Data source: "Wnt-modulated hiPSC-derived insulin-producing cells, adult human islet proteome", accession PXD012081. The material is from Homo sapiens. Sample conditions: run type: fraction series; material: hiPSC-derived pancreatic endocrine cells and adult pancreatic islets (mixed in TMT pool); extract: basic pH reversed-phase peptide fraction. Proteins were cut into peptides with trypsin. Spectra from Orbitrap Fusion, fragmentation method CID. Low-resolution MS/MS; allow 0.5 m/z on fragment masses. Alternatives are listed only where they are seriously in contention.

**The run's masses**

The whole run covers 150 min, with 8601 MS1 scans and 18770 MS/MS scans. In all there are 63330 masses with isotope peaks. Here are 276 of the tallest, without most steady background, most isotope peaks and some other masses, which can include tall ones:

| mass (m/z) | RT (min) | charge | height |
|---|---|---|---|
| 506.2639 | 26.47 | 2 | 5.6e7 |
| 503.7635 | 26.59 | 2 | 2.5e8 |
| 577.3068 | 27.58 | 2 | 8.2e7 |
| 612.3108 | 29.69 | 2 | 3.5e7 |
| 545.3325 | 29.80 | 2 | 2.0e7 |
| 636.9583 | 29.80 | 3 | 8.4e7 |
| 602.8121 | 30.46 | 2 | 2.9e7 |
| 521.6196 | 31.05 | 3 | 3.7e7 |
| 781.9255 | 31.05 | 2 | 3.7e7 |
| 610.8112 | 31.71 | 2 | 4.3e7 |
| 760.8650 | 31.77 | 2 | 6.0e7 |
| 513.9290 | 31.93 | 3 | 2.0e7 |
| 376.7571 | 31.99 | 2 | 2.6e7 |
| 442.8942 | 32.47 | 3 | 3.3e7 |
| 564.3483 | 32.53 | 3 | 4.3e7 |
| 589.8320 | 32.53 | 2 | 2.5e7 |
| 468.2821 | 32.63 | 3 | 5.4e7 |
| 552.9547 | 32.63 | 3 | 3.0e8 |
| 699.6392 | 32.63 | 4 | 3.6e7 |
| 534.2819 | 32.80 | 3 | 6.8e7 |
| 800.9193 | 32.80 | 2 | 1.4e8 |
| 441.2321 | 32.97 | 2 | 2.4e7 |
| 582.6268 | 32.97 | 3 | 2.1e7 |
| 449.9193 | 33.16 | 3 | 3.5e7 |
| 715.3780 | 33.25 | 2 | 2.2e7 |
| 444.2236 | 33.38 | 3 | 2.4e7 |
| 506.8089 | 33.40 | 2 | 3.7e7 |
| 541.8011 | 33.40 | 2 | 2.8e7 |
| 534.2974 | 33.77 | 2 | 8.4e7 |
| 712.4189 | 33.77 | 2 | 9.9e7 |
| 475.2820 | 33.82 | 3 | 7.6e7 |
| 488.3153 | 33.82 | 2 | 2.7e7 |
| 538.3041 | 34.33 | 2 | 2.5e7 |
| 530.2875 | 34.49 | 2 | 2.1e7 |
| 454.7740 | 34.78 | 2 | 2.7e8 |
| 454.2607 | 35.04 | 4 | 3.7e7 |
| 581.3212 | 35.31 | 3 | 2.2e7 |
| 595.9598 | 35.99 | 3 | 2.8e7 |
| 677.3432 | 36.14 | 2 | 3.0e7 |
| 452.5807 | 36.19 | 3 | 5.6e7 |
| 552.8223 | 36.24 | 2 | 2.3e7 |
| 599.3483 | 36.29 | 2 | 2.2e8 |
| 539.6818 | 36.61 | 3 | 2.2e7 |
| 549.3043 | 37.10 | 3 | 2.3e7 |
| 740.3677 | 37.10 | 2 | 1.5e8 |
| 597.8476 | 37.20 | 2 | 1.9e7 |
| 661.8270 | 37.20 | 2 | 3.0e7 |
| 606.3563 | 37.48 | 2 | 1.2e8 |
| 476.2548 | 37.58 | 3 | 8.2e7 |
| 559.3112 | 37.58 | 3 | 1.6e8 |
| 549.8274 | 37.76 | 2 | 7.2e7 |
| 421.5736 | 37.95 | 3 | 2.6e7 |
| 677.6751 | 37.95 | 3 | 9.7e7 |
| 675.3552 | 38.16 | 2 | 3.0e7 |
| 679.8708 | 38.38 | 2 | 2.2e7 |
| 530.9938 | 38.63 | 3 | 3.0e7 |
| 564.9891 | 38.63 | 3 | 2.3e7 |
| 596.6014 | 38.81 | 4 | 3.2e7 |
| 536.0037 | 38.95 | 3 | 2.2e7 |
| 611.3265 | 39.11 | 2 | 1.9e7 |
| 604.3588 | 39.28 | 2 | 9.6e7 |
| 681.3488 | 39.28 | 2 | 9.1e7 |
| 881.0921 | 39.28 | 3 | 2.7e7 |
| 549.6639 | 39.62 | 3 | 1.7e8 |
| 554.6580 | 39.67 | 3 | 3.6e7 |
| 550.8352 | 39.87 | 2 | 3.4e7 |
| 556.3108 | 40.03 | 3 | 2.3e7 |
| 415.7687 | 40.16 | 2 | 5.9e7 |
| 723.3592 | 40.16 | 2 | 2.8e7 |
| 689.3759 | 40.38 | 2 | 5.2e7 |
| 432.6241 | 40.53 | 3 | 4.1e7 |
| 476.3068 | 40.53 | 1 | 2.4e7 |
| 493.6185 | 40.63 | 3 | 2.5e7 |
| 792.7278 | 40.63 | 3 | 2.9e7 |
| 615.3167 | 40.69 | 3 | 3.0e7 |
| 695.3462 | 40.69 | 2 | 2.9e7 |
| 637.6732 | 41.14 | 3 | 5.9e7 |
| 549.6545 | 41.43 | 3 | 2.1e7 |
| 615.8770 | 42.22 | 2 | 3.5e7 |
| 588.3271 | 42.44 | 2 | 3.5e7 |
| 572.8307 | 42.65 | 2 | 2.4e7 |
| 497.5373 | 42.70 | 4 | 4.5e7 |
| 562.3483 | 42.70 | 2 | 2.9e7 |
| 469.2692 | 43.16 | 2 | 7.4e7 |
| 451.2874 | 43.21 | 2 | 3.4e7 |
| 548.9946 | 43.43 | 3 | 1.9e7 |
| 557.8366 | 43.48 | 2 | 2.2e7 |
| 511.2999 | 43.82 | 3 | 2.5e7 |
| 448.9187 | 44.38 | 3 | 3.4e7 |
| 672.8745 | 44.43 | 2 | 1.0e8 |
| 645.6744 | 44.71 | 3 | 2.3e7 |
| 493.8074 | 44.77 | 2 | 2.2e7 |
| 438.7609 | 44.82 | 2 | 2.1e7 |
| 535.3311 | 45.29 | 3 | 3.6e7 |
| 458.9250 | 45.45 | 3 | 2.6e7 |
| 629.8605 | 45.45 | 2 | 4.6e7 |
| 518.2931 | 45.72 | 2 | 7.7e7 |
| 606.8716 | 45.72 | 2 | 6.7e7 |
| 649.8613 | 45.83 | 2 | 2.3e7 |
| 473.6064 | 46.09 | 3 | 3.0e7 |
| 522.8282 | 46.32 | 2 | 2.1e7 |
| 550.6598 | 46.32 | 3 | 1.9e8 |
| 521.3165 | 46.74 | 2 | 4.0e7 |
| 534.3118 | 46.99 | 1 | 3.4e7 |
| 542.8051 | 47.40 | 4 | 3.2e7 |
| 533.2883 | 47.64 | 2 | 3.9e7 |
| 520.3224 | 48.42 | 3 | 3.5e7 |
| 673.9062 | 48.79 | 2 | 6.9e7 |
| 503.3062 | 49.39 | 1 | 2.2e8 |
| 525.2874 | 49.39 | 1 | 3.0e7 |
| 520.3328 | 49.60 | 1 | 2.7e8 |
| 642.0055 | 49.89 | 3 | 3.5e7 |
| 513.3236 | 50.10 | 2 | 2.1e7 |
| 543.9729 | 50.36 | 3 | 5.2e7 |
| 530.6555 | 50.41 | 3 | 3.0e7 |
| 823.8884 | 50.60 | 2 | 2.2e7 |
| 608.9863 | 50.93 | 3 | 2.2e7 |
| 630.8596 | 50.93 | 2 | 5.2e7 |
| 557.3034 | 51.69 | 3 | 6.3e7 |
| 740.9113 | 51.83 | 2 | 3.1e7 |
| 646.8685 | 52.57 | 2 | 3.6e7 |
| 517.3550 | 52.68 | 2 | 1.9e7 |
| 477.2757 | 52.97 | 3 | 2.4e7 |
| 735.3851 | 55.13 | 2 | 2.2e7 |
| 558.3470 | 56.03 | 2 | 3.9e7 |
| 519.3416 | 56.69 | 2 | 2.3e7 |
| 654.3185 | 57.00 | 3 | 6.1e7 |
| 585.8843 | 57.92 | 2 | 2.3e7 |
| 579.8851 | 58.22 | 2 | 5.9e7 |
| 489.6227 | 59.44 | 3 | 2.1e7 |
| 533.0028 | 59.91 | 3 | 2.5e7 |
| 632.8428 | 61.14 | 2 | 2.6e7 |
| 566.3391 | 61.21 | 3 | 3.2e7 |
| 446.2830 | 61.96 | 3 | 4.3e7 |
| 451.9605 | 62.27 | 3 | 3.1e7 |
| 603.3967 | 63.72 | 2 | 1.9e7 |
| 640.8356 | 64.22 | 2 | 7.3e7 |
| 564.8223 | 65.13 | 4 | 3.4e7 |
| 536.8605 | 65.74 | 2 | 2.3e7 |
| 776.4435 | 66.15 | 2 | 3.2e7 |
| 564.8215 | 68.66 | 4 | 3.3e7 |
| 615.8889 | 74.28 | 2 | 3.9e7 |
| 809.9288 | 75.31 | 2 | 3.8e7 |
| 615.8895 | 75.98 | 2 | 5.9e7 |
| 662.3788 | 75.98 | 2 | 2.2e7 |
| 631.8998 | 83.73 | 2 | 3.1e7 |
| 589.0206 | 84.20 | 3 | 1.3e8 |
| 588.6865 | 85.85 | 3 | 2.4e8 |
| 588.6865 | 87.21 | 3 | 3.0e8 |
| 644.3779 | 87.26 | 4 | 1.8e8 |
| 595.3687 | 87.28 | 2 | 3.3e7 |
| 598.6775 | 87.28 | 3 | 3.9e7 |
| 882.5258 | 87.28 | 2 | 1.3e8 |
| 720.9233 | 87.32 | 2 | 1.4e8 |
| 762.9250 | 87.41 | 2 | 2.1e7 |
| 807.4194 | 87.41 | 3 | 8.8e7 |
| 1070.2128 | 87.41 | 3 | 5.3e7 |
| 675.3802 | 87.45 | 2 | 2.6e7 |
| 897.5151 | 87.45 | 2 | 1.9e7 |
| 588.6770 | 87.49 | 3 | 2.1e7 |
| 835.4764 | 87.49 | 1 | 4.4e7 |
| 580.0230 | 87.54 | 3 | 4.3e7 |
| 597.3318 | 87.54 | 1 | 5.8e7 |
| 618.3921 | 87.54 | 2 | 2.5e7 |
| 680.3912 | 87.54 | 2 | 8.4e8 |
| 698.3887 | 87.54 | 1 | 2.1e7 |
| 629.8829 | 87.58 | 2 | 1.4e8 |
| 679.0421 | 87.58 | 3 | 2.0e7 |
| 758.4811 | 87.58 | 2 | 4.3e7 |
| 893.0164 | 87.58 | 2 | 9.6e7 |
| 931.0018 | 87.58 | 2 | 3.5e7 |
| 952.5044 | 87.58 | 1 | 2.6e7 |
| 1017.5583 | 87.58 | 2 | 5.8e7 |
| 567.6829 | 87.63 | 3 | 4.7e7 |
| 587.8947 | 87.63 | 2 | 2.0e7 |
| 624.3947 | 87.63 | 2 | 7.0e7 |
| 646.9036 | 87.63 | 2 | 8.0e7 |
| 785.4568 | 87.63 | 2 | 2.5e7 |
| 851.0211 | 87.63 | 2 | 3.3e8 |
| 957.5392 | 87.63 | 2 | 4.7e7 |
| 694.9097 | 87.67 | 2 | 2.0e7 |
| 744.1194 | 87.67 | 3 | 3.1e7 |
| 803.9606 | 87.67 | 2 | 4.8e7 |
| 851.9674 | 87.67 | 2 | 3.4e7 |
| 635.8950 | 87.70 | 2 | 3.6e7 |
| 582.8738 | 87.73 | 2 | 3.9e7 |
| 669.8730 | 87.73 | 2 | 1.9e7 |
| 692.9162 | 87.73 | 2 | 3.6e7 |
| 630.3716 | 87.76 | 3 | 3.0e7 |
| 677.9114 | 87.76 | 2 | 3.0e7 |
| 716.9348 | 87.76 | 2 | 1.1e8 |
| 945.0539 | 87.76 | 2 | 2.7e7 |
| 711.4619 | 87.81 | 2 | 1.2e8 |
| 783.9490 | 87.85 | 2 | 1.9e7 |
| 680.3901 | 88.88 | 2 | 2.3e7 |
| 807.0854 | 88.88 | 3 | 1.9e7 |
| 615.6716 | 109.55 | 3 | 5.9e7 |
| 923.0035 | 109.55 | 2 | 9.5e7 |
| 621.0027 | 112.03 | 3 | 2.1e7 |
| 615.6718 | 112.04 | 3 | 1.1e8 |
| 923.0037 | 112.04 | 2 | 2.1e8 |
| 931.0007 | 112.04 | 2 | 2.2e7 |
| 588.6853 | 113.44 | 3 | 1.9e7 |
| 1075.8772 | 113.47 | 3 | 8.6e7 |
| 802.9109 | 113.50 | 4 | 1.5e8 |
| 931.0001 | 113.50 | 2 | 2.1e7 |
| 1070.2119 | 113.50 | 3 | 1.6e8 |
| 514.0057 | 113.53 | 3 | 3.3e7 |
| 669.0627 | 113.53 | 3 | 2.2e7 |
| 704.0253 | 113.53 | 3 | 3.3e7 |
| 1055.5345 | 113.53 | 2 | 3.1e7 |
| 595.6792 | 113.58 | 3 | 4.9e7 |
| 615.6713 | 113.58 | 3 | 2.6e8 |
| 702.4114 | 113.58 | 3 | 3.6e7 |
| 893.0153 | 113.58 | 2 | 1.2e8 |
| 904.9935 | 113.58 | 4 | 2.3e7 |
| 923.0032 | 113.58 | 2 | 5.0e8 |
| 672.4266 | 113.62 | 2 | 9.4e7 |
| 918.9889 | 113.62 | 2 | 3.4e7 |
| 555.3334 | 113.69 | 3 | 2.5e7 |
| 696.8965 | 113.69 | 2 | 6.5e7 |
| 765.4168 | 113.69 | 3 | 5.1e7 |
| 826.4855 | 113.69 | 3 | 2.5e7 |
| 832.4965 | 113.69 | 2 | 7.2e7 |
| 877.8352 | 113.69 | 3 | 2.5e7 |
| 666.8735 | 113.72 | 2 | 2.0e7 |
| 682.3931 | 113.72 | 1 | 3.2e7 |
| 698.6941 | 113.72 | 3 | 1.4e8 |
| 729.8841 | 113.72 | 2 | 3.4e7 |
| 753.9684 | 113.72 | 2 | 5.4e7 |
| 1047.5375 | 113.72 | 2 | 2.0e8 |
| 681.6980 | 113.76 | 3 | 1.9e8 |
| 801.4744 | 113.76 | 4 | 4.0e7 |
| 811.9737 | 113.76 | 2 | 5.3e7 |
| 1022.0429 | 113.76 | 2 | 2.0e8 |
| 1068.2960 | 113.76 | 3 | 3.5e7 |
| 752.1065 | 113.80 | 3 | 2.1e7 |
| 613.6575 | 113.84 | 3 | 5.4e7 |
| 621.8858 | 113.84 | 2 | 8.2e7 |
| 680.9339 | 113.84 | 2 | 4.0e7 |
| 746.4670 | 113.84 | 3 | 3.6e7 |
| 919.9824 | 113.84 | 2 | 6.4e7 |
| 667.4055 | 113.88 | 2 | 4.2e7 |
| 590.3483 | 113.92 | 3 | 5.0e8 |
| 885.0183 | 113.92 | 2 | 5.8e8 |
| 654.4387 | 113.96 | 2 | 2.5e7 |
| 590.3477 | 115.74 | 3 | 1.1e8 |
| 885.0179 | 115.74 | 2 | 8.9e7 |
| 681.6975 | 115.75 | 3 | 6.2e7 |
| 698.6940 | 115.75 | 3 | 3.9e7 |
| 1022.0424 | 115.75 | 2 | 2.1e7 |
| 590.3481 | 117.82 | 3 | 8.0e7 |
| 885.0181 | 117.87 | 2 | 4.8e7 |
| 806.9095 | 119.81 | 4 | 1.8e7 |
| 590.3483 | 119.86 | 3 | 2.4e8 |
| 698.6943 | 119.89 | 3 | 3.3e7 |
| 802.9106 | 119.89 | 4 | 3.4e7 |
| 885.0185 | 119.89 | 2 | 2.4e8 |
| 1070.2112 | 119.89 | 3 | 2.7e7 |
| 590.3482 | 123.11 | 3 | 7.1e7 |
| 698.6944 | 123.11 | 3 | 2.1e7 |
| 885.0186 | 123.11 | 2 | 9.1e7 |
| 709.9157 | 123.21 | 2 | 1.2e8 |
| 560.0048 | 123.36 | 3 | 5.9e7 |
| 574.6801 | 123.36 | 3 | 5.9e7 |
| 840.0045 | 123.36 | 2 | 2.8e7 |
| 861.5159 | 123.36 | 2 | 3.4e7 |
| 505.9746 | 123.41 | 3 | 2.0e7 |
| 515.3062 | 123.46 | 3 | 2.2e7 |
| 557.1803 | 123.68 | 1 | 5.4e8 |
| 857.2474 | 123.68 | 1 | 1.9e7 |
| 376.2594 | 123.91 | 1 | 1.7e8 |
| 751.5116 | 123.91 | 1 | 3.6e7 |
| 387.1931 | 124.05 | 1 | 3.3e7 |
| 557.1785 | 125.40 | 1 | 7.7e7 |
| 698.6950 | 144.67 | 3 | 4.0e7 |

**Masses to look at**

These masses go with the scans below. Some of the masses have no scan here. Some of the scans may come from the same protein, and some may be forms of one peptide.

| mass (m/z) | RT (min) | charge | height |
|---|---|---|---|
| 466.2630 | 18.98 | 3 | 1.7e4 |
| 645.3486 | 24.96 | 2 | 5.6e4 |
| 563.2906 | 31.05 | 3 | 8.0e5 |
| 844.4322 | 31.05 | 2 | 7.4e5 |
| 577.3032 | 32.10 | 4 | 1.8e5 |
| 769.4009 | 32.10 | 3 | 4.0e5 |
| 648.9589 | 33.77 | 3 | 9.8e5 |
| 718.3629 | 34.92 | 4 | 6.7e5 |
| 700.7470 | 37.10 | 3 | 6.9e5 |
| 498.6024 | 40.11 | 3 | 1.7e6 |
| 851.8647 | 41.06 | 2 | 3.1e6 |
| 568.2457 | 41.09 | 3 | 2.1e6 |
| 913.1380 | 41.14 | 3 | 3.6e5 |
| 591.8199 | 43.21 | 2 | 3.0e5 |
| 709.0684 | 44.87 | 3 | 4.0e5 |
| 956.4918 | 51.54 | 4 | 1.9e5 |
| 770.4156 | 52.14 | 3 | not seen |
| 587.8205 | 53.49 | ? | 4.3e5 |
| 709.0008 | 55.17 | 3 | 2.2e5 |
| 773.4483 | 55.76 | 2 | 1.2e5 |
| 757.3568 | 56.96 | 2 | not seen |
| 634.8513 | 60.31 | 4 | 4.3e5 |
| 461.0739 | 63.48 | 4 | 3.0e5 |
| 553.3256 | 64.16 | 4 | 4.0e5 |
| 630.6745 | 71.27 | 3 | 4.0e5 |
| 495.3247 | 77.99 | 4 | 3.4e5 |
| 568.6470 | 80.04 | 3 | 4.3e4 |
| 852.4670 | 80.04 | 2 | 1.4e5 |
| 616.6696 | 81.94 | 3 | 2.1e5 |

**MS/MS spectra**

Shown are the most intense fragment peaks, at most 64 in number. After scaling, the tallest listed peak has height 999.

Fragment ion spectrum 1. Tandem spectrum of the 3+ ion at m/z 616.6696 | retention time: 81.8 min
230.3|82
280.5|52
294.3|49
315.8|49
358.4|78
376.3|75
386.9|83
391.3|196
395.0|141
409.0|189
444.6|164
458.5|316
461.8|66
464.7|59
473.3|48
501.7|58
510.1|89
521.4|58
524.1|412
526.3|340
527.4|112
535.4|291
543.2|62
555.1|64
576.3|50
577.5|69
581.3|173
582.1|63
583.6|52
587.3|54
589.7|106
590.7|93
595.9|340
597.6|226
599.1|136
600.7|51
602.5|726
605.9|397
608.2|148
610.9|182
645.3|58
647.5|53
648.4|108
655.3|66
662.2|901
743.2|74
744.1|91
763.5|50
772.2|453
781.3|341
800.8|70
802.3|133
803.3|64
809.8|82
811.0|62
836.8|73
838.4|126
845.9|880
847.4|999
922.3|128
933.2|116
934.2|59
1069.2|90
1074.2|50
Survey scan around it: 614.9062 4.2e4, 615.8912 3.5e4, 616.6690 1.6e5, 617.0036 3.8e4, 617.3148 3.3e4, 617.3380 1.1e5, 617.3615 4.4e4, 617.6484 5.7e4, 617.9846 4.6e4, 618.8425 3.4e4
Fragment ions: 294.3 b1^2 | 358.4 b3^2 | 409.0 b4^2 | 524.1 b6^2 | 526.3 y4 | 527.4 y4 13C | 587.3 b1 | 595.9 y10^2 | 597.6 b7^2 | 610.9 precursor-H2O^3 | 655.3 y5 | 662.2 b8^2 | 772.2 b10^2 | 802.3 y6 | 803.3 y6 13C | 933.2 y7 | 934.2 y7 13C
Ranking: {"[TMT6plex]-K[TMT6plex]AGTVMFEYGMR": 0.99}

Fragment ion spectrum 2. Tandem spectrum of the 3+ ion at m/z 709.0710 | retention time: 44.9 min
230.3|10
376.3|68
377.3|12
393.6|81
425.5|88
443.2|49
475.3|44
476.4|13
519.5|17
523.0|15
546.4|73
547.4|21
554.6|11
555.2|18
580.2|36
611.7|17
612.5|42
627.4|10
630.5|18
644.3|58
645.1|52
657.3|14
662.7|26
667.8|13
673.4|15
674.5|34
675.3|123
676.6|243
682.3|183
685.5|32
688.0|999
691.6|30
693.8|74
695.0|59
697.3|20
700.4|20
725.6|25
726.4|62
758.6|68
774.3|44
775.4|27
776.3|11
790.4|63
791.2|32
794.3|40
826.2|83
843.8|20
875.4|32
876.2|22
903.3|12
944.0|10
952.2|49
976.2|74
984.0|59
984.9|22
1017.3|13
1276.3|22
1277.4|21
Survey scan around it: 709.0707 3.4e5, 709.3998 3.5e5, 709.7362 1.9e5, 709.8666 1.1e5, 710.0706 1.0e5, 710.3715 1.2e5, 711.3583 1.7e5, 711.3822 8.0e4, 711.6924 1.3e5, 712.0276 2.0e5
Fragment ions: 376.3 y1 | 377.3 y1 13C | 425.5 b3^2 | 443.2 y6-H2O^2 | 475.3 y2 | 476.4 y2 13C | 546.4 y3 | 547.4 y3 13C | 675.3 y4 | 676.6 b8^2 | 774.3 y5 | 775.4 y5 13C | 790.4 b10^2 | 826.2 b11^2 | 875.4 b12^2
Ranking: {"[TMT6plex]-K[TMT6plex]M[Oxidation]DSTANEVEAVK[TMT6plex]": 0.90}

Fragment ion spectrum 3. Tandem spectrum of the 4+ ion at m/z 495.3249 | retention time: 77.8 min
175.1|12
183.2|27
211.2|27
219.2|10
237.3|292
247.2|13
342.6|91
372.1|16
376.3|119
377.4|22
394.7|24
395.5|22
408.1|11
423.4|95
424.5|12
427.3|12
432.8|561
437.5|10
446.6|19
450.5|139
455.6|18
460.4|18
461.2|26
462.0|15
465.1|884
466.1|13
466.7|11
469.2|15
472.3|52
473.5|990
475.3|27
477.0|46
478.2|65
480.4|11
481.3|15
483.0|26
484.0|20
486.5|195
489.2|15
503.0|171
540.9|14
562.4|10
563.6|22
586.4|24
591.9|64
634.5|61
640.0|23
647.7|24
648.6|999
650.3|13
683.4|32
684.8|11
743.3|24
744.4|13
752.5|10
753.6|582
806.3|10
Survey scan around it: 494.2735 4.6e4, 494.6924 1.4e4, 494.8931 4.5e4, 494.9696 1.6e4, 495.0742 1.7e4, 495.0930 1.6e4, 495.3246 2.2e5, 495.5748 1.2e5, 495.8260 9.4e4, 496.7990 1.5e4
Fragment ions: 237.3 y2^2 | 342.6 y4^2 | 376.3 y1 | 377.4 y1 13C | 432.8 b8^3 | 465.1 b9^3 | 473.5 y2 | 483.0 y7-H2O^2 | 503.0 b10^3 | 563.6 b6^2 | 586.4 y3 | 591.9 b7^2 | 648.6 b8^2 | 683.4 y4 | 743.3 b2 | 744.4 b2 13C | 753.6 b10^2
Ranking: {"[TMT6plex]-RK[TMT6plex]VPGEGLPLPK[TMT6plex]": 0.98}

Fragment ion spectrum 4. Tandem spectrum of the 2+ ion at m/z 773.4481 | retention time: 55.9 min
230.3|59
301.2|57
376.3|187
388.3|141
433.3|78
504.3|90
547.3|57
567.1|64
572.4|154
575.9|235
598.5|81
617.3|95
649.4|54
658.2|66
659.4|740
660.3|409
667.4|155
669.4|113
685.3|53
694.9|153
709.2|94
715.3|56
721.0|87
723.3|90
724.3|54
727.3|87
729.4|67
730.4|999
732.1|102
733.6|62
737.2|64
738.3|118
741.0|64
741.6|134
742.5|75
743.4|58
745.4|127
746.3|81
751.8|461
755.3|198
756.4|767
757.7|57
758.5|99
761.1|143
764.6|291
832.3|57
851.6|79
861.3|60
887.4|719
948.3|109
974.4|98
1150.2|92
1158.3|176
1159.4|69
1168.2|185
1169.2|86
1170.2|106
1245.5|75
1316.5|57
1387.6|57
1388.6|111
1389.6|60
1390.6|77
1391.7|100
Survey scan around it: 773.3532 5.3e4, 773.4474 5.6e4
Fragment ions: 301.2 b1 | 376.3 y1 | 388.3 b2 | 572.4 y3 | 598.5 b4 | 659.4 y4 | 660.3 y4 13C | 667.4 b5-H2O | 685.3 b5 | 764.6 precursor-H2O^2 | 861.3 y6 | 887.4 b7 | 948.3 y7 | 974.4 b8 | 1245.5 y10
Ranking: {"[TMT6plex]-ASPLSSDSPVK[TMT6plex]": 0.99}

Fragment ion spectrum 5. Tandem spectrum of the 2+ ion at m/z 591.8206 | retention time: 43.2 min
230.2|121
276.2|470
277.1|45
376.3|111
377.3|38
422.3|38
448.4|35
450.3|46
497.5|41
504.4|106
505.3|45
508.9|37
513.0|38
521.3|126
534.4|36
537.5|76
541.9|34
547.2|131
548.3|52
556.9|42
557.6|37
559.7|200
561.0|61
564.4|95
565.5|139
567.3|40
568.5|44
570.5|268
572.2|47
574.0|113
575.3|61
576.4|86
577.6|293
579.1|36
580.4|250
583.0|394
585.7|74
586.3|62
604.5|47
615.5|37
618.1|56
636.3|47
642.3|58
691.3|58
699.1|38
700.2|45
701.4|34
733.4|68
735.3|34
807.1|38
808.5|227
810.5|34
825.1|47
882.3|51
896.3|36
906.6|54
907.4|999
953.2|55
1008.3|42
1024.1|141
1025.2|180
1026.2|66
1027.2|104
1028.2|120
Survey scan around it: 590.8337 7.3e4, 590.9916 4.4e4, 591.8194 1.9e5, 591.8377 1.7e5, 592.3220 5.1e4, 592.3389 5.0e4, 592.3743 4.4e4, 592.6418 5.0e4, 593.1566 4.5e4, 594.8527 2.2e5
Fragment ions: 276.2 y2 | 521.3 b3 | 583.0 precursor-H2O^2 | 691.3 b5 | 907.4 b7
Ranking: {"[TMT6plex]-GSFGLTDTR": 0.85}

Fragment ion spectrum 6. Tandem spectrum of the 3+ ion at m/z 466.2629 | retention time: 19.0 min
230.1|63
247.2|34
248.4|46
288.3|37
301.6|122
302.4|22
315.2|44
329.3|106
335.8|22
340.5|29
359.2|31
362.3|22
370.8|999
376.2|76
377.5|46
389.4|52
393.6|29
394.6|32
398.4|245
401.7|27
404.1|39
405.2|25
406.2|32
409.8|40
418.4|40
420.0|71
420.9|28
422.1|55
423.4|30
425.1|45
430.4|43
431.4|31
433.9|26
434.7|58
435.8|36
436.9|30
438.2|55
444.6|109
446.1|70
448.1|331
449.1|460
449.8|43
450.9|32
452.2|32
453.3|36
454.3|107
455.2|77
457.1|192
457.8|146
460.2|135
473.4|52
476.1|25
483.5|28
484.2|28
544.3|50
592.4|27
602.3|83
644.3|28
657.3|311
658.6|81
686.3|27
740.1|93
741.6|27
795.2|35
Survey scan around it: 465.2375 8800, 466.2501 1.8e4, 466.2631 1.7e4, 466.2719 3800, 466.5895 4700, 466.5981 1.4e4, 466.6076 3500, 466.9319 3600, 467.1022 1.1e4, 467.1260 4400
Fragment ions: 301.6 y5^2 | 359.2 b1 | 398.4 y7^2 | 473.4 b2 | 602.3 b3 | 658.6 y6
Ranking: {"[TMT6plex]-ENEHGIVLTR": 0.95}

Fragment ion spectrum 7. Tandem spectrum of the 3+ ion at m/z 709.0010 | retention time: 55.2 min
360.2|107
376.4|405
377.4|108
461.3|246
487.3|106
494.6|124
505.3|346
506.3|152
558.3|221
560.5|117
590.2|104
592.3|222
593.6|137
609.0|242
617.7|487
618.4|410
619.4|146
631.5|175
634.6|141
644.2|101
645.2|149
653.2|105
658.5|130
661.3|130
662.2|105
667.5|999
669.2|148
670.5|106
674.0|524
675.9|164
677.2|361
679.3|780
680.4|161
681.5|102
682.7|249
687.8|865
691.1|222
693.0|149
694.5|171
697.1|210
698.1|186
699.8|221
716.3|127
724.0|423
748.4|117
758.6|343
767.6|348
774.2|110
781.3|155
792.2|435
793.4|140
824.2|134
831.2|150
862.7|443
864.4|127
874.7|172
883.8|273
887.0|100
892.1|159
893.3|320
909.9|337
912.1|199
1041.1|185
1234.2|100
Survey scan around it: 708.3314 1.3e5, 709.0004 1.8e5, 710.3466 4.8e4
Fragment ions: 360.2 y3 | 461.3 y4 | 487.3 b2 | 558.3 b3 | 560.5 b8^2 | 592.3 y5 | 609.0 b9-H2O^2 | 617.7 b9^2 | 658.5 b10-H2O^2 | 661.3 y6-H2O | 667.5 b10^2 | 679.3 y6 | 680.4 y6 13C | 724.0 b11^2 | 758.6 b12-H2O^2 | 767.6 b12^2 | 792.2 y7 | 793.4 y7 13C | 909.9 b15-H2O^2
Ranking: {"[TMT6plex]-QEASADC[Carbamidomethyl]QDVISMTANR": 0.99}

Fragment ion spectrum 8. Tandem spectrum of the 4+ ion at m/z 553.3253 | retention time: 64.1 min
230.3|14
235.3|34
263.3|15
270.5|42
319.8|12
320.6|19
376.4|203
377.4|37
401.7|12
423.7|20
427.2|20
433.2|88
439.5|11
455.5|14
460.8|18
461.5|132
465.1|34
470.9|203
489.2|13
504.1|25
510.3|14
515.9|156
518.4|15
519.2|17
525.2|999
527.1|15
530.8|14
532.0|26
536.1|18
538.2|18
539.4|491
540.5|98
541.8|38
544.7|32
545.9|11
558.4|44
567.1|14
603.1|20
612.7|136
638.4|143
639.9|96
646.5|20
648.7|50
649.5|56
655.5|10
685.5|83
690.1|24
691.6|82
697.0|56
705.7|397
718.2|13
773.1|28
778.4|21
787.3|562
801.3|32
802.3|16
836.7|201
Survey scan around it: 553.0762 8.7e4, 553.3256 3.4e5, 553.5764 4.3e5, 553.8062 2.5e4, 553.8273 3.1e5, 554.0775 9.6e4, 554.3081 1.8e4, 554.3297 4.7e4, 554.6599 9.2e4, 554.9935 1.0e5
Fragment ions: 270.5 y2^2 | 376.4 y1 | 377.4 y1 13C | 433.2 b7^3 | 470.9 b8^3 | 525.2 b9^3 | 539.4 y2 | 540.5 y2 13C | 612.7 b11^3 | 638.4 y3 | 639.9 b7-H2O^2 | 705.7 b8^2 | 787.3 b9^2 | 836.7 b10^2
Ranking: {"[TMT6plex]-SRK[TMT6plex]ESYSIYVYK[TMT6plex]": 0.99}

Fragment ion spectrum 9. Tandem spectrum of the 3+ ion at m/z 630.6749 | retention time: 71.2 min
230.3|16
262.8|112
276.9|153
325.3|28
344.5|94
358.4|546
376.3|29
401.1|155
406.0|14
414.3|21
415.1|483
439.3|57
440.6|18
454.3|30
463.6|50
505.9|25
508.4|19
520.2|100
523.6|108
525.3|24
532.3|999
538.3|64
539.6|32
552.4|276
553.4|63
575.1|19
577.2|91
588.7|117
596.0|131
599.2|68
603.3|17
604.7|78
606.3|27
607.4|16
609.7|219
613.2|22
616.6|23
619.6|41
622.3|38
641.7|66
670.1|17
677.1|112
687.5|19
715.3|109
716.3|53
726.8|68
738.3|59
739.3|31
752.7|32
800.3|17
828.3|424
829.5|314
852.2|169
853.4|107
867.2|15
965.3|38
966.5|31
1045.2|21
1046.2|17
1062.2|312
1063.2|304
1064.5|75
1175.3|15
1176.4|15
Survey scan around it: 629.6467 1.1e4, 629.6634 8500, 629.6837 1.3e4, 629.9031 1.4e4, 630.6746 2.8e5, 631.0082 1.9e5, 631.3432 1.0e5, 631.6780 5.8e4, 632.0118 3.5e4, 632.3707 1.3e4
Fragment ions: 276.9 b3^2 | 358.4 b4^2 | 415.1 b2 | 439.3 y3 | 520.2 y4-H2O or b7^2 | 538.3 y4 | 552.4 b3 | 553.4 b3 13C | 577.2 b8^2 | 588.7 y10^2 | 677.1 b10^2 | 715.3 b4 | 716.3 b4 13C | 828.3 b5 | 852.2 y7 | 853.4 y7 13C | 965.3 y8 | 1062.2 y9
Ranking: {"[TMT6plex]-QGHYLPLNEAVYTR": 0.99}

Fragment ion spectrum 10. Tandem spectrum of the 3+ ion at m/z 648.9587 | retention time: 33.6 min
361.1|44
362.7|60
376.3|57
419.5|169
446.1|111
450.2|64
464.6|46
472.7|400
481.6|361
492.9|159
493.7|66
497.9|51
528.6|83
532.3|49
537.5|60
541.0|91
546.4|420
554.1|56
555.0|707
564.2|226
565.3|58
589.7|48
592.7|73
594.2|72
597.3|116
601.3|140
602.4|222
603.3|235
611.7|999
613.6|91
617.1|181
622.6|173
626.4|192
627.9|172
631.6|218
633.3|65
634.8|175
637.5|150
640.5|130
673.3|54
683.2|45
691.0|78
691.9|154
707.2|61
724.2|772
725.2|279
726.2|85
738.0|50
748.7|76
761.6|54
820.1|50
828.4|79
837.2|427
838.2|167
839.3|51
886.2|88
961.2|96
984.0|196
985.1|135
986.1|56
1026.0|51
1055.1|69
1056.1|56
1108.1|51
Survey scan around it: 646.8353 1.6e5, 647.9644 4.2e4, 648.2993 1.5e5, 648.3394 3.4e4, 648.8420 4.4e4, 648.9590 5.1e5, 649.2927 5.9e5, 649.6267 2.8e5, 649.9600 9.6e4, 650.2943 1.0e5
Fragment ions: 362.7 y5^2 | 419.5 y6^2 | 446.1 b5^2 | 450.2 y3 | 481.6 b6^2 | 492.9 y7^2 | 528.6 y8^2 | 555.0 b7^2 | 564.2 y4 | 565.3 y4 13C | 592.7 y9^2 | 601.3 b3 | 602.4 b8-H2O^2 | 611.7 b8^2 | 707.2 y5-NH3 | 724.2 y5 | 725.2 y5 13C | 828.4 b11^2 | 837.2 y6 | 838.2 y6 13C | 886.2 b12^2
Ranking: {"NK[TMT6plex]EC[Carbamidomethyl]EAFIC[Carbamidomethyl]NC[Carbamidomethyl]DR": 0.99}

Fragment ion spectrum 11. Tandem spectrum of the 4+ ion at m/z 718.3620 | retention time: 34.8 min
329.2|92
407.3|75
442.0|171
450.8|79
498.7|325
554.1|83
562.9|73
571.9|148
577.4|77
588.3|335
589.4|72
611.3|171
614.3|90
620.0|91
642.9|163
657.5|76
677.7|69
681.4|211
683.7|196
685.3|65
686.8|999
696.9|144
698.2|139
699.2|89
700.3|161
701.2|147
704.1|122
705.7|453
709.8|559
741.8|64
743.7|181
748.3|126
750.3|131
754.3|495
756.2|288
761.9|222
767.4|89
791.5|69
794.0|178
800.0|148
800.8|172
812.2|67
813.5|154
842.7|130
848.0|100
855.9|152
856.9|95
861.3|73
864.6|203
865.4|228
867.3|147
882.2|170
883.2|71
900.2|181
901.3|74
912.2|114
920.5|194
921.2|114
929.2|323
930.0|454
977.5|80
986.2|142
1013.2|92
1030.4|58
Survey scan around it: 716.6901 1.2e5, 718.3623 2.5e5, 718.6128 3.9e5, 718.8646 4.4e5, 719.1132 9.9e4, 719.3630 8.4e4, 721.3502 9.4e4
Fragment ions: 329.2 y3 | 554.1 y5 | 588.3 b3 | 589.4 b3 13C | 611.3 y6 | 642.9 y10^2 | 685.3 b4 | 686.8 y11^2 or y17^3 | 698.2 y7 | 705.7 y18^3 | 743.7 y12^2 | 750.3 b12^2 | 761.9 y20^3 | 791.5 y13-H2O^2 | 794.0 b13^2 | 800.8 y13^2 | 812.2 y8 | 813.5 b6 | 865.4 y14^2 | 929.2 y15^2 | 986.2 y16^2 | 1030.4 b15^2
Ranking: {"[TMT6plex]-TQEPAGSLEENNSDK[TMT6plex]NSGPQGPR": 0.99}

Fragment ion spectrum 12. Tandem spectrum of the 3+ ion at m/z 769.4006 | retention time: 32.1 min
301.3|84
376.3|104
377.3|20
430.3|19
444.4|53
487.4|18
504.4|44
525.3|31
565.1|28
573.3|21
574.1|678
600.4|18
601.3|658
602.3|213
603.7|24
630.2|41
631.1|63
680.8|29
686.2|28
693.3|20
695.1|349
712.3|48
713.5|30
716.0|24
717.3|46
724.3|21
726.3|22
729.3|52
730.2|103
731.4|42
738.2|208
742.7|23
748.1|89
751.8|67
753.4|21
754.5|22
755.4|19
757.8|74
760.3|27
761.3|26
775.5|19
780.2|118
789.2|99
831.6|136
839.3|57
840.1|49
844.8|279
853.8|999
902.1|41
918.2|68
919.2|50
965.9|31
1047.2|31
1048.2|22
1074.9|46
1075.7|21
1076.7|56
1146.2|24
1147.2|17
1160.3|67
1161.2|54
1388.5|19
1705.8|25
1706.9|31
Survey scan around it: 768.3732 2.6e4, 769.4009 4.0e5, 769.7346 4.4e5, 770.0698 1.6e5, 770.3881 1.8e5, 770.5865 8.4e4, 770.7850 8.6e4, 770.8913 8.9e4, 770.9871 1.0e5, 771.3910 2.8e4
Fragment ions: 301.3 y3^2 | 376.3 y1 | 377.3 y1 13C | 504.4 y2 | 574.1 b9^2 | 601.3 y3 | 602.3 y3 13C | 695.1 b11^2 | 712.3 y4-H2O | 729.3 b12-H2O^2 | 730.2 y4 | 731.4 y4 13C | 738.2 b12^2 | 780.2 b13-H2O^2 or b13-NH3^2 | 789.2 b13^2 | 831.6 y5 | 844.8 b14-NH3^2 or b14-H2O^2 | 853.8 b14^2 | 902.1 b15^2 | 965.9 b16^2 | 1388.5 b11 | 1705.8 b14 | 1706.9 b14 13C
Ranking: {"[TMT6plex]-SRPTSEGSDIESTEPQK[TMT6plex]": 0.99}

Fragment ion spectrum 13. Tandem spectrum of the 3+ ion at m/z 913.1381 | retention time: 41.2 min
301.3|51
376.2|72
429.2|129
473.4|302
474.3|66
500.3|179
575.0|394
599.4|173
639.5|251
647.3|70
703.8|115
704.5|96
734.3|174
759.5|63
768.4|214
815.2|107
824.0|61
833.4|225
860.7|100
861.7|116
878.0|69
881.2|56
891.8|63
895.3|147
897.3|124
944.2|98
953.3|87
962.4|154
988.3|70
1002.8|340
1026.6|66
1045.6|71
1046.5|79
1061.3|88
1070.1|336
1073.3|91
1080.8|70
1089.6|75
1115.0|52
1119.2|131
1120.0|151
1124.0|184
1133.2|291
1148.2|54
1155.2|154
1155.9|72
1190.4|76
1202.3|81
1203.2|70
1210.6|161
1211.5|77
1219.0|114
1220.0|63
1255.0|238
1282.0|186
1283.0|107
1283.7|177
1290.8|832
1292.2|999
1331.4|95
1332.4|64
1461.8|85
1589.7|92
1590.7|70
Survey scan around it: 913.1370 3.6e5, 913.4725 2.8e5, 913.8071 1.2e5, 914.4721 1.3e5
Fragment ions: 301.3 b1 | 376.2 y1 | 429.2 b2 | 473.4 y2 | 474.3 y2 13C | 500.3 b3 | 575.0 y7^2 | 599.4 b4 | 639.5 y8^2 | 647.3 y4 | 703.8 y9^2 | 734.3 y5 | 759.5 y10-H2O^2 | 768.4 y10^2 | 833.4 y11^2 | 897.3 y12^2 | 962.4 y13^2 | 1002.8 b14^2 | 1026.6 y14^2 | 1045.6 a8 | 1046.5 b15^2 | 1070.1 y15^2 | 1073.3 b8 | 1089.6 b16^2 | 1120.0 y16^2 | 1124.0 b17-H2O^2 | 1133.2 b17^2 | 1155.2 y17^2 | 1219.0 y18^2 | 1331.4 b10 | 1332.4 b10 13C | 1589.7 b12 | 1590.7 b12 13C
Ranking: {"[TMT6plex]-AQAVSEEEEEEEGK[TMT6plex]SSSPK[TMT6plex]": 0.99}

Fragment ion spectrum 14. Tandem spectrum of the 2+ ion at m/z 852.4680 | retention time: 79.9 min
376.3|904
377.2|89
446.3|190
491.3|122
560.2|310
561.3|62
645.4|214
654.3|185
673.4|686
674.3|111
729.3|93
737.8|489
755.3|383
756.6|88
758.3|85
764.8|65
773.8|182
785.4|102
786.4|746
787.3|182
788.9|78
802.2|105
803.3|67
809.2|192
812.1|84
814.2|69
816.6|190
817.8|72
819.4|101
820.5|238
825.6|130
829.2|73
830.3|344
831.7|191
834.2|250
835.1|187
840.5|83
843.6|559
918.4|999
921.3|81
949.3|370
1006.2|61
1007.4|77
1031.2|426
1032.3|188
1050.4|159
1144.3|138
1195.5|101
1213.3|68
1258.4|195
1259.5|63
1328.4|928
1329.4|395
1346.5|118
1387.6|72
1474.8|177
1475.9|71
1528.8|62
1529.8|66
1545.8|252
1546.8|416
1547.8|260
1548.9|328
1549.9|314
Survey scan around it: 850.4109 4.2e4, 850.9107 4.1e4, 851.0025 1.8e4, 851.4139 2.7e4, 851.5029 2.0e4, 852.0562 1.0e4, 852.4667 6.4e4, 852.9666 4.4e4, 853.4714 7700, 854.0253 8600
Fragment ions: 376.3 y1 | 377.2 y1 13C | 446.3 b2 | 491.3 y2 | 560.2 b3 | 561.3 b3 13C | 645.4 a4 | 654.3 y3 | 673.4 b4 | 674.3 b4 13C | 755.3 y4 | 786.4 b5 | 787.3 b5 13C | 843.6 precursor-H2O^2 | 918.4 y5 | 949.3 b6 | 1031.2 y6 | 1032.3 y6 13C | 1050.4 b7 | 1144.3 y7 | 1195.5 b8-H2O | 1213.3 b8 | 1258.4 y8 | 1259.5 y8 13C | 1328.4 b9 | 1329.4 b9 13C | 1387.6 y9
Ranking: {"[TMT6plex]-SENLIYTYDK[TMT6plex]": 0.99}

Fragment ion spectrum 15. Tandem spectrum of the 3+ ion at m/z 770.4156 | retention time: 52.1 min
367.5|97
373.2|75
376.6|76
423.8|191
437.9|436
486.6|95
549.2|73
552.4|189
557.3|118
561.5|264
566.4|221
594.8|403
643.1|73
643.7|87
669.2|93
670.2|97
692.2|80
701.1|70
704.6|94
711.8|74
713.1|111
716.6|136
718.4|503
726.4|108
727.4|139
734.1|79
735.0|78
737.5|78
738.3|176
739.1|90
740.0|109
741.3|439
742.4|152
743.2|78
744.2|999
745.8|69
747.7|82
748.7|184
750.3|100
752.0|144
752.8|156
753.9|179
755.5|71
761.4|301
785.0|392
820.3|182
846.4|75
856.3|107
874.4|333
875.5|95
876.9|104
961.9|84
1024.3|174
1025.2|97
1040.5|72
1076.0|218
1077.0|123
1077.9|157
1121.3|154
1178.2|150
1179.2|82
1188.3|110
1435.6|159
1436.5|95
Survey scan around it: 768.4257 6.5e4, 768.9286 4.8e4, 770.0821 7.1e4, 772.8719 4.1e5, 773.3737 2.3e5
Fragment ions: 373.2 b3^2 | 437.9 b4^2 | 561.5 y11^2 | 566.4 b6^2 | 594.8 b7^2 | 643.1 b8^2 | 670.2 y6 | 692.2 b9^2 | 718.4 y14^2 | 727.4 b10^2 | 741.3 y7 | 742.4 y7 13C | 785.0 b11^2 | 820.3 b12^2 | 846.4 a4 | 856.3 y8 | 874.4 b4 | 875.5 b4 13C | 876.9 b13^2 | 961.9 b15-H2O^2 | 1024.3 y10 | 1025.2 y10 13C | 1121.3 y11 | 1188.3 b7 | 1435.6 y14 or b10-H2O
Ranking: {"[TMT6plex]-K[TMT6plex]ASEPC[Carbamidomethyl]GPPADAITSPPR": 0.99}

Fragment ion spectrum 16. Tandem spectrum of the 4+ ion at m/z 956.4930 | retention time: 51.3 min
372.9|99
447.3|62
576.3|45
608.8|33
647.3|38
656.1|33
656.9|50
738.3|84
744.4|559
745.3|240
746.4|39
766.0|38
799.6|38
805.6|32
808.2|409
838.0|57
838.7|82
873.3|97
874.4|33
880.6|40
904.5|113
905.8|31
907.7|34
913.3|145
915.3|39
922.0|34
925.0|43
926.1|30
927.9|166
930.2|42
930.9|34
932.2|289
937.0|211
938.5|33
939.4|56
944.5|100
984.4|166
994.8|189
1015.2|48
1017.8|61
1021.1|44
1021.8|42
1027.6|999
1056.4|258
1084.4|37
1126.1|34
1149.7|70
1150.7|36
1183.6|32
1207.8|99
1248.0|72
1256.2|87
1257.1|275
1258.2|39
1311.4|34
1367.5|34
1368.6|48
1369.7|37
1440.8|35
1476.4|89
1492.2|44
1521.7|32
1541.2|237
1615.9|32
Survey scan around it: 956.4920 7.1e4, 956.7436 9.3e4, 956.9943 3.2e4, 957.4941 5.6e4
Fragment ions: 372.9 y5^2 | 447.3 y2 | 576.3 y3 | 608.8 b8^2 | 647.3 y4 | 738.3 b10^2 | 744.4 y5 | 745.3 y5 13C | 808.2 b12-H3PO4^2 | 873.3 y6 | 874.4 y6 13C | 904.5 b20-H3PO4^3 | 913.3 b19^3 | 927.9 b21-H3PO4^3 | 932.2 precursor-H3PO4^4 | 937.0 b20^3 | 944.5 y7 | 984.4 b22^3 | 994.8 b23-H3PO4^3 | 1027.6 b23^3 | 1056.4 y16^2 | 1126.1 y18-H3PO4^2 | 1207.8 b17-H3PO4^2 | 1256.2 b18-H3PO4^2 | 1257.1 b17^2 | 1368.6 y21^2
Ranking: {"[TMT6plex]-K[TMT6plex]AEGAATEEEGT[Phospho]PK[TMT6plex]ESEPQAAAEPAEAK[TMT6plex]": 0.90, "[TMT6plex]-K[TMT6plex]AEGAATEEEGTPK[TMT6plex]ES[Phospho]EPQAAAEPAEAK[TMT6plex]": 0.05}

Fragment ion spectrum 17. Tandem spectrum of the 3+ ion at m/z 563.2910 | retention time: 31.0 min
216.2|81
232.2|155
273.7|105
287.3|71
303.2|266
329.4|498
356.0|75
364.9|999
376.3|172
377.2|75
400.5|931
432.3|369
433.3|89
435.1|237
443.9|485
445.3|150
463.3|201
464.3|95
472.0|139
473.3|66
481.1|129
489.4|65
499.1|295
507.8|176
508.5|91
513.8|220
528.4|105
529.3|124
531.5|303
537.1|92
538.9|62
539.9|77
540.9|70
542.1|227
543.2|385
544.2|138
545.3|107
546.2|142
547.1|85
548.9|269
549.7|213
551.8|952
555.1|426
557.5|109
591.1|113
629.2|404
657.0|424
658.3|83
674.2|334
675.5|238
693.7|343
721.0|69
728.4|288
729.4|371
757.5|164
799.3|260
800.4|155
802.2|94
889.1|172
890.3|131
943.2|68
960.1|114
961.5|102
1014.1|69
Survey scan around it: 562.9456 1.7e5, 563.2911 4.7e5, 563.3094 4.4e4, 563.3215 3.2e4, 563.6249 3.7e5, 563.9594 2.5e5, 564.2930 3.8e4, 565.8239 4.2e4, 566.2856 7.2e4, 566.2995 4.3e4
Fragment ions: 232.2 y2 | 303.2 y3 | 400.5 b7^2 | 432.3 y4 | 433.3 y4 13C | 443.9 b8^2 | 445.3 y8^2 | 481.1 y9^2 | 529.3 b4 | 557.5 precursor-H2O^3 | 629.2 b11^2 | 674.2 y6 | 693.7 b12^2 | 728.4 b6 | 757.5 b14^2 | 799.3 b7 | 800.4 b7 13C | 802.2 y7
Ranking: {"[TMT6plex]-AGGNQAASQLEEAGR": 0.99}

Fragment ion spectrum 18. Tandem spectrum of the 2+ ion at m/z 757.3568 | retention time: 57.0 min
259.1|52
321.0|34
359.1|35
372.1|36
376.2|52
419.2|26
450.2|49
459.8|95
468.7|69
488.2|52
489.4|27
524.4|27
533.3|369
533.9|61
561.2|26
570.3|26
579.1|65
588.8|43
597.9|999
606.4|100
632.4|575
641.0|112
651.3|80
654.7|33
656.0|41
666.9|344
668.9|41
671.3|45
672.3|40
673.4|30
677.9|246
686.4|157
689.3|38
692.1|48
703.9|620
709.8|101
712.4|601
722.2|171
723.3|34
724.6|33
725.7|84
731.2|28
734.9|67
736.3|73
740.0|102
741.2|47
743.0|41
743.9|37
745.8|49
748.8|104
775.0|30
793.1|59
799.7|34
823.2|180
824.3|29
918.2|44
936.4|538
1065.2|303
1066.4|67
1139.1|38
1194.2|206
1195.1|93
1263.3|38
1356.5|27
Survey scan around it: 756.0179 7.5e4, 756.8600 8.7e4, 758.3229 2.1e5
Fragment ions: no assignments
Ranking: unassigned

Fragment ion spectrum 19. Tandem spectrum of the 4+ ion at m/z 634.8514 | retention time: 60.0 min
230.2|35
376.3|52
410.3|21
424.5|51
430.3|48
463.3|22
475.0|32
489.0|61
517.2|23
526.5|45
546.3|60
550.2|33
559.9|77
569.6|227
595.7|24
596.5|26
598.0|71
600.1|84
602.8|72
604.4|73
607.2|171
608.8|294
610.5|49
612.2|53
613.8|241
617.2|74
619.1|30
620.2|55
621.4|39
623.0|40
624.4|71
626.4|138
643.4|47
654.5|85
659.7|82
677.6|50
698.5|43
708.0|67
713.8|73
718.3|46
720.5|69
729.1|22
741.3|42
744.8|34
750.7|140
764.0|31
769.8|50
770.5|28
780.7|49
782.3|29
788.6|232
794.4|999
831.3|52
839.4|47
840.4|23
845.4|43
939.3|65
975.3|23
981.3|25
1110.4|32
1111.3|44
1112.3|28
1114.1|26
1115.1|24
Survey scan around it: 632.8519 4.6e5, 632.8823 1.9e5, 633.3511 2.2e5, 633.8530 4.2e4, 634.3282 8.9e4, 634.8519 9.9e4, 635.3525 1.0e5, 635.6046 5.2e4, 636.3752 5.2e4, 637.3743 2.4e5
Fragment ions: 569.6 b8^3 | 607.2 y13^3 or b9^3 | 654.5 b11^3 | 659.7 y9^2 | 750.7 b13^3
Ranking: {"[TMT6plex]-K[TMT6plex]MEENEK[TMT6plex]ELAAC[Carbamidomethyl]QLR": 0.99}

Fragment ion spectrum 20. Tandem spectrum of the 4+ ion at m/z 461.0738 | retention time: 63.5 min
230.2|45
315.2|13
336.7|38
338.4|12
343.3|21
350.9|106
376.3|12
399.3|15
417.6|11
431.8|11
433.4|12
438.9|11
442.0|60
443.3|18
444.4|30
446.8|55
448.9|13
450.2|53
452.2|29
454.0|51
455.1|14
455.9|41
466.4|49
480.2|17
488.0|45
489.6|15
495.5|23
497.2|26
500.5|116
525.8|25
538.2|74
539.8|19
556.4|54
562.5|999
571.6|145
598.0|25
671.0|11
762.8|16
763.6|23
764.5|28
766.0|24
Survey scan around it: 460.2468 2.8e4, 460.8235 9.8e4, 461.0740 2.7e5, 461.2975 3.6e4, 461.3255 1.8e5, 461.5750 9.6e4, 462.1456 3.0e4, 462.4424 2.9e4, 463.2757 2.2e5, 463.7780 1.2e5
Fragment ions: 343.3 b1 | 350.9 b2^2 | 455.9 b4^2 | 466.4 y4^2 | 500.5 y7^3 | 562.5 y6-H2O^2 | 571.6 y6^2
Ranking: {"[TMT6plex]-IK[TMT6plex]PLPTK[TMT6plex]K[TMT6plex]": 0.95}

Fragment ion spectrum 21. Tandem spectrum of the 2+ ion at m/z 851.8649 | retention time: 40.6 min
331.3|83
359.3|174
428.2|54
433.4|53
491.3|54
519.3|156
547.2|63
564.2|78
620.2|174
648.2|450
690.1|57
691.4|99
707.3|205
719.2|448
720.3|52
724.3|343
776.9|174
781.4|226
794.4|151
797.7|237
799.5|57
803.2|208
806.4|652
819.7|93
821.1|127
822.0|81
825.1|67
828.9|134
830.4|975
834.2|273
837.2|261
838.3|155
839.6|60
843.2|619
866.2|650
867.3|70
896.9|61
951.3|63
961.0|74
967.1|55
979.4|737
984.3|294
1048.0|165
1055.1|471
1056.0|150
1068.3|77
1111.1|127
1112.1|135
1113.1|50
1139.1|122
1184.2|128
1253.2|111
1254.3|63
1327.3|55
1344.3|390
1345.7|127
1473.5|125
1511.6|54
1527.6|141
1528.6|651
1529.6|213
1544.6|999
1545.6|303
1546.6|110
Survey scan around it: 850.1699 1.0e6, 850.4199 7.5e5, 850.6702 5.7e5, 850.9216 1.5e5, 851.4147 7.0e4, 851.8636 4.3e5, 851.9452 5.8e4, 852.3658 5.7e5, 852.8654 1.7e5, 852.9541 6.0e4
Relative to scan 10, this peptide measures about 242.14 Da lighter. Recurring here: scan 10's y4, y5 and y6. Moved by the same mass: that scan's b3 to 359.3 (b1 here).
Fragment ions: 331.3 a1 | 359.3 b1 | 491.3 a2 | 519.3 b2 | 547.2 y4-NH3 | 564.2 y4 | 620.2 a3 | 648.2 b3 | 691.4 a4 | 719.2 b4 | 720.3 b4 13C | 724.3 y5 | 837.2 y6 | 838.3 y6 13C | 843.2 precursor-H2O^2 | 866.2 b5 | 867.3 b5 13C | 951.3 a6 | 979.4 b6 | 984.3 y7 | 1055.1 y8 | 1056.0 y8 13C | 1184.2 y9 | 1253.2 b8 | 1254.3 b8 13C | 1327.3 y10-NH3 | 1344.3 y10 | 1511.6 b10-NH3 | 1528.6 b10 | 1529.6 b10 13C
Ranking: {"[TMT6plex]-EC[Carbamidomethyl]EAFIC[Carbamidomethyl]NC[Carbamidomethyl]DR": 0.99}

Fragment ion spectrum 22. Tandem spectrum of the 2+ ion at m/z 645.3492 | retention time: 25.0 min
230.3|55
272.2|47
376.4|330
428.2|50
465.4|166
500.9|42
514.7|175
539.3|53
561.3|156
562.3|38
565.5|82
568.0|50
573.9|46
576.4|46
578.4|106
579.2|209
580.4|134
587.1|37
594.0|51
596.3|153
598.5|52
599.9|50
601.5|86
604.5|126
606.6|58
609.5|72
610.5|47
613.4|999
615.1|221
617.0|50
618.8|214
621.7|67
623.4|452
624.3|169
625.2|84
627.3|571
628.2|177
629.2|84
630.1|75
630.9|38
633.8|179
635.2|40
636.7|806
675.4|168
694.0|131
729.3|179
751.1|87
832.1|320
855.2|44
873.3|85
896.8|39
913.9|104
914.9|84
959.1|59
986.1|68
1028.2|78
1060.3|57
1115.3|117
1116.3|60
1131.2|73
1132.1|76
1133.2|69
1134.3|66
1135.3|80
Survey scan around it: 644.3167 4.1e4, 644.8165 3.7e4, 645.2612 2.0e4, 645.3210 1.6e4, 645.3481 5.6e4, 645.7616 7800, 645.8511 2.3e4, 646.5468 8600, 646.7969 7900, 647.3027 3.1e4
Fragment ions: 561.3 b3 | 562.3 b3 13C | 615.1 y5 | 636.7 precursor-H2O^2 | 675.4 b4 | 729.3 y6 | 873.3 b6 | 1115.3 b8 | 1116.3 b8 13C
Ranking: {"[TMT6plex]-TTENPTLER": 0.98}

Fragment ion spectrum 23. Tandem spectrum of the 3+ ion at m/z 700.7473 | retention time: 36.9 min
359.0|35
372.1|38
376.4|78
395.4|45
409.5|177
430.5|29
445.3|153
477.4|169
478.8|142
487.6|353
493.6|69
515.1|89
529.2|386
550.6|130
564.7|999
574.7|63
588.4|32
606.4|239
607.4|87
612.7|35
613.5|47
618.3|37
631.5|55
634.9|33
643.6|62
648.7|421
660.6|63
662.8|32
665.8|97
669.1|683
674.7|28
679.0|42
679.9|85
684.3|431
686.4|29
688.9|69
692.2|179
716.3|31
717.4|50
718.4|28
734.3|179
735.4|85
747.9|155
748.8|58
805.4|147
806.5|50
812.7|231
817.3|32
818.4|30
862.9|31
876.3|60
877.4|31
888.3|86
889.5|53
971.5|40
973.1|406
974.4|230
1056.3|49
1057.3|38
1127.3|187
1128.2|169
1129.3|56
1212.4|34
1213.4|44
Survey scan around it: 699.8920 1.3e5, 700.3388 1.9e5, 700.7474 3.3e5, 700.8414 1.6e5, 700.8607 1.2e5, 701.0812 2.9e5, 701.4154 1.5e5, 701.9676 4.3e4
Fragment ions: 376.4 y1 | 409.5 b3^2 | 445.3 b4^2 | 477.4 y2 | 478.8 y7-NH3^2 or y7-H2O^2 | 487.6 y7^2 | 529.2 b6^2 | 564.7 b7^2 | 606.4 y3 | 607.4 y3 13C | 612.7 b8^2 | 648.7 b9^2 | 684.3 b10^2 | 716.3 y4-H2O | 717.4 y4-NH3 | 718.4 y4-NH3 13C | 734.3 y4 | 735.4 y4 13C | 747.9 b11^2 | 805.4 y5 | 806.5 y5 13C | 812.7 b12^2 | 817.3 b3 | 862.9 b13^2 | 876.3 y6 | 877.4 y6 13C | 888.3 b4 | 889.5 b4 13C
Ranking: {"[TMT6plex]-K[TMT6plex]TEAPAAPAAQETK[TMT6plex]": 0.99}

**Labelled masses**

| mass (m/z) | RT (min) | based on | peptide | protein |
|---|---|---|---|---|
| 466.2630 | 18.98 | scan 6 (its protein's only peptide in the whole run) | [TMT6plex]-ENEHGIVLTR | AADACL2 (rests on one peptide) |
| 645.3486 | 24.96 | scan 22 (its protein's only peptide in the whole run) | [TMT6plex]-TTENPTLER | ZFYVE26 (rests on one peptide) |
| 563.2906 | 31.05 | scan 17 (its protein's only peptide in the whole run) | [TMT6plex]-AGGNQAASQLEEAGR | SLC38A10 (rests on one peptide) |
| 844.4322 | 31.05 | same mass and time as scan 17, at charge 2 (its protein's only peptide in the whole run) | [TMT6plex]-AGGNQAASQLEEAGR | SLC38A10 (rests on one peptide) |
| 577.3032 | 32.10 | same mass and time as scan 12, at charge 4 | [TMT6plex]-SRPTSEGSDIESTEPQK[TMT6plex] | LARP7 |
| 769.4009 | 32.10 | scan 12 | [TMT6plex]-SRPTSEGSDIESTEPQK[TMT6plex] | LARP7 |
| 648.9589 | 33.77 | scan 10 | NK[TMT6plex]EC[Carbamidomethyl]EAFIC[Carbamidomethyl]NC[Carbamidomethyl]DR | PLA2G1B |
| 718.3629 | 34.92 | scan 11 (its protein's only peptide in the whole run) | [TMT6plex]-TQEPAGSLEENNSDK[TMT6plex]NSGPQGPR | CDK12 (rests on one peptide) |
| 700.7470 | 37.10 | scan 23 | [TMT6plex]-K[TMT6plex]TEAPAAPAAQETK[TMT6plex] | BASP1 |
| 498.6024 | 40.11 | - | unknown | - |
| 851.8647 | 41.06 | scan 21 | [TMT6plex]-EC[Carbamidomethyl]EAFIC[Carbamidomethyl]NC[Carbamidomethyl]DR | PLA2G1B |
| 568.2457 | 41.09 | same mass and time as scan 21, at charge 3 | [TMT6plex]-EC[Carbamidomethyl]EAFIC[Carbamidomethyl]NC[Carbamidomethyl]DR | PLA2G1B |
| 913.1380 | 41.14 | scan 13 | [TMT6plex]-AQAVSEEEEEEEGK[TMT6plex]SSSPK[TMT6plex] | DDX24 |
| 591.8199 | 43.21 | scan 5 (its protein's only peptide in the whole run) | [TMT6plex]-GSFGLTDTR | NME6 (rests on one peptide) |
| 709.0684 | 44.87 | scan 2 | [TMT6plex]-K[TMT6plex]M[Oxidation]DSTANEVEAVK[TMT6plex] | P4HB |
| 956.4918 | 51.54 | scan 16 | [TMT6plex]-K[TMT6plex]AEGAATEEEGT[Phospho]PK[TMT6plex]ESEPQAAAEPAEAK[TMT6plex] (site uncertain) | BASP1 |
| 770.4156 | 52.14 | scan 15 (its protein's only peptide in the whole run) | [TMT6plex]-K[TMT6plex]ASEPC[Carbamidomethyl]GPPADAITSPPR | XKR7 (rests on one peptide) |
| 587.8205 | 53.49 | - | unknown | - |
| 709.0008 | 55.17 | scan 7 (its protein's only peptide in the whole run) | [TMT6plex]-QEASADC[Carbamidomethyl]QDVISMTANR | HACE1 (rests on one peptide) |
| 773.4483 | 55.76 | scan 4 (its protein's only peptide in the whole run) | [TMT6plex]-ASPLSSDSPVK[TMT6plex] | C2CD2 (rests on one peptide) |
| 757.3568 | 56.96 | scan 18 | unknown | - |
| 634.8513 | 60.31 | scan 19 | [TMT6plex]-K[TMT6plex]MEENEK[TMT6plex]ELAAC[Carbamidomethyl]QLR | KIF5B |
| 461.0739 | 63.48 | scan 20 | [TMT6plex]-IK[TMT6plex]PLPTK[TMT6plex]K[TMT6plex] | KDM1A |
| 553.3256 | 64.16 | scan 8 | [TMT6plex]-SRK[TMT6plex]ESYSIYVYK[TMT6plex] | H2BC11 (or a close relative) |
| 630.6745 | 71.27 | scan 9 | [TMT6plex]-QGHYLPLNEAVYTR | SLC27A1 |
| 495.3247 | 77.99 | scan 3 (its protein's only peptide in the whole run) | [TMT6plex]-RK[TMT6plex]VPGEGLPLPK[TMT6plex] | DNAJB1 (rests on one peptide) |
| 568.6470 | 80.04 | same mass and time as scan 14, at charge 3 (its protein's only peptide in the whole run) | [TMT6plex]-SENLIYTYDK[TMT6plex] | TGFBRAP1 (rests on one peptide) |
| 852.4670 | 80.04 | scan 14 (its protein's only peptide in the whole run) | [TMT6plex]-SENLIYTYDK[TMT6plex] | TGFBRAP1 (rests on one peptide) |
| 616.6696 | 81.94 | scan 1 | [TMT6plex]-K[TMT6plex]AGTVMFEYGMR | NUP160 |

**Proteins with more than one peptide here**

- Scans 10 and 21: 2 peptides of Phospholipase A2 (PLA2G1B, P04054). These scans cover residues 110-122 of its 148 residues.
- Scans 16 and 23: 2 peptides of Brain acid soluble protein 1 (BASP1, P80723). These scans cover residues 25-52 and 150-163 of its 227 residues.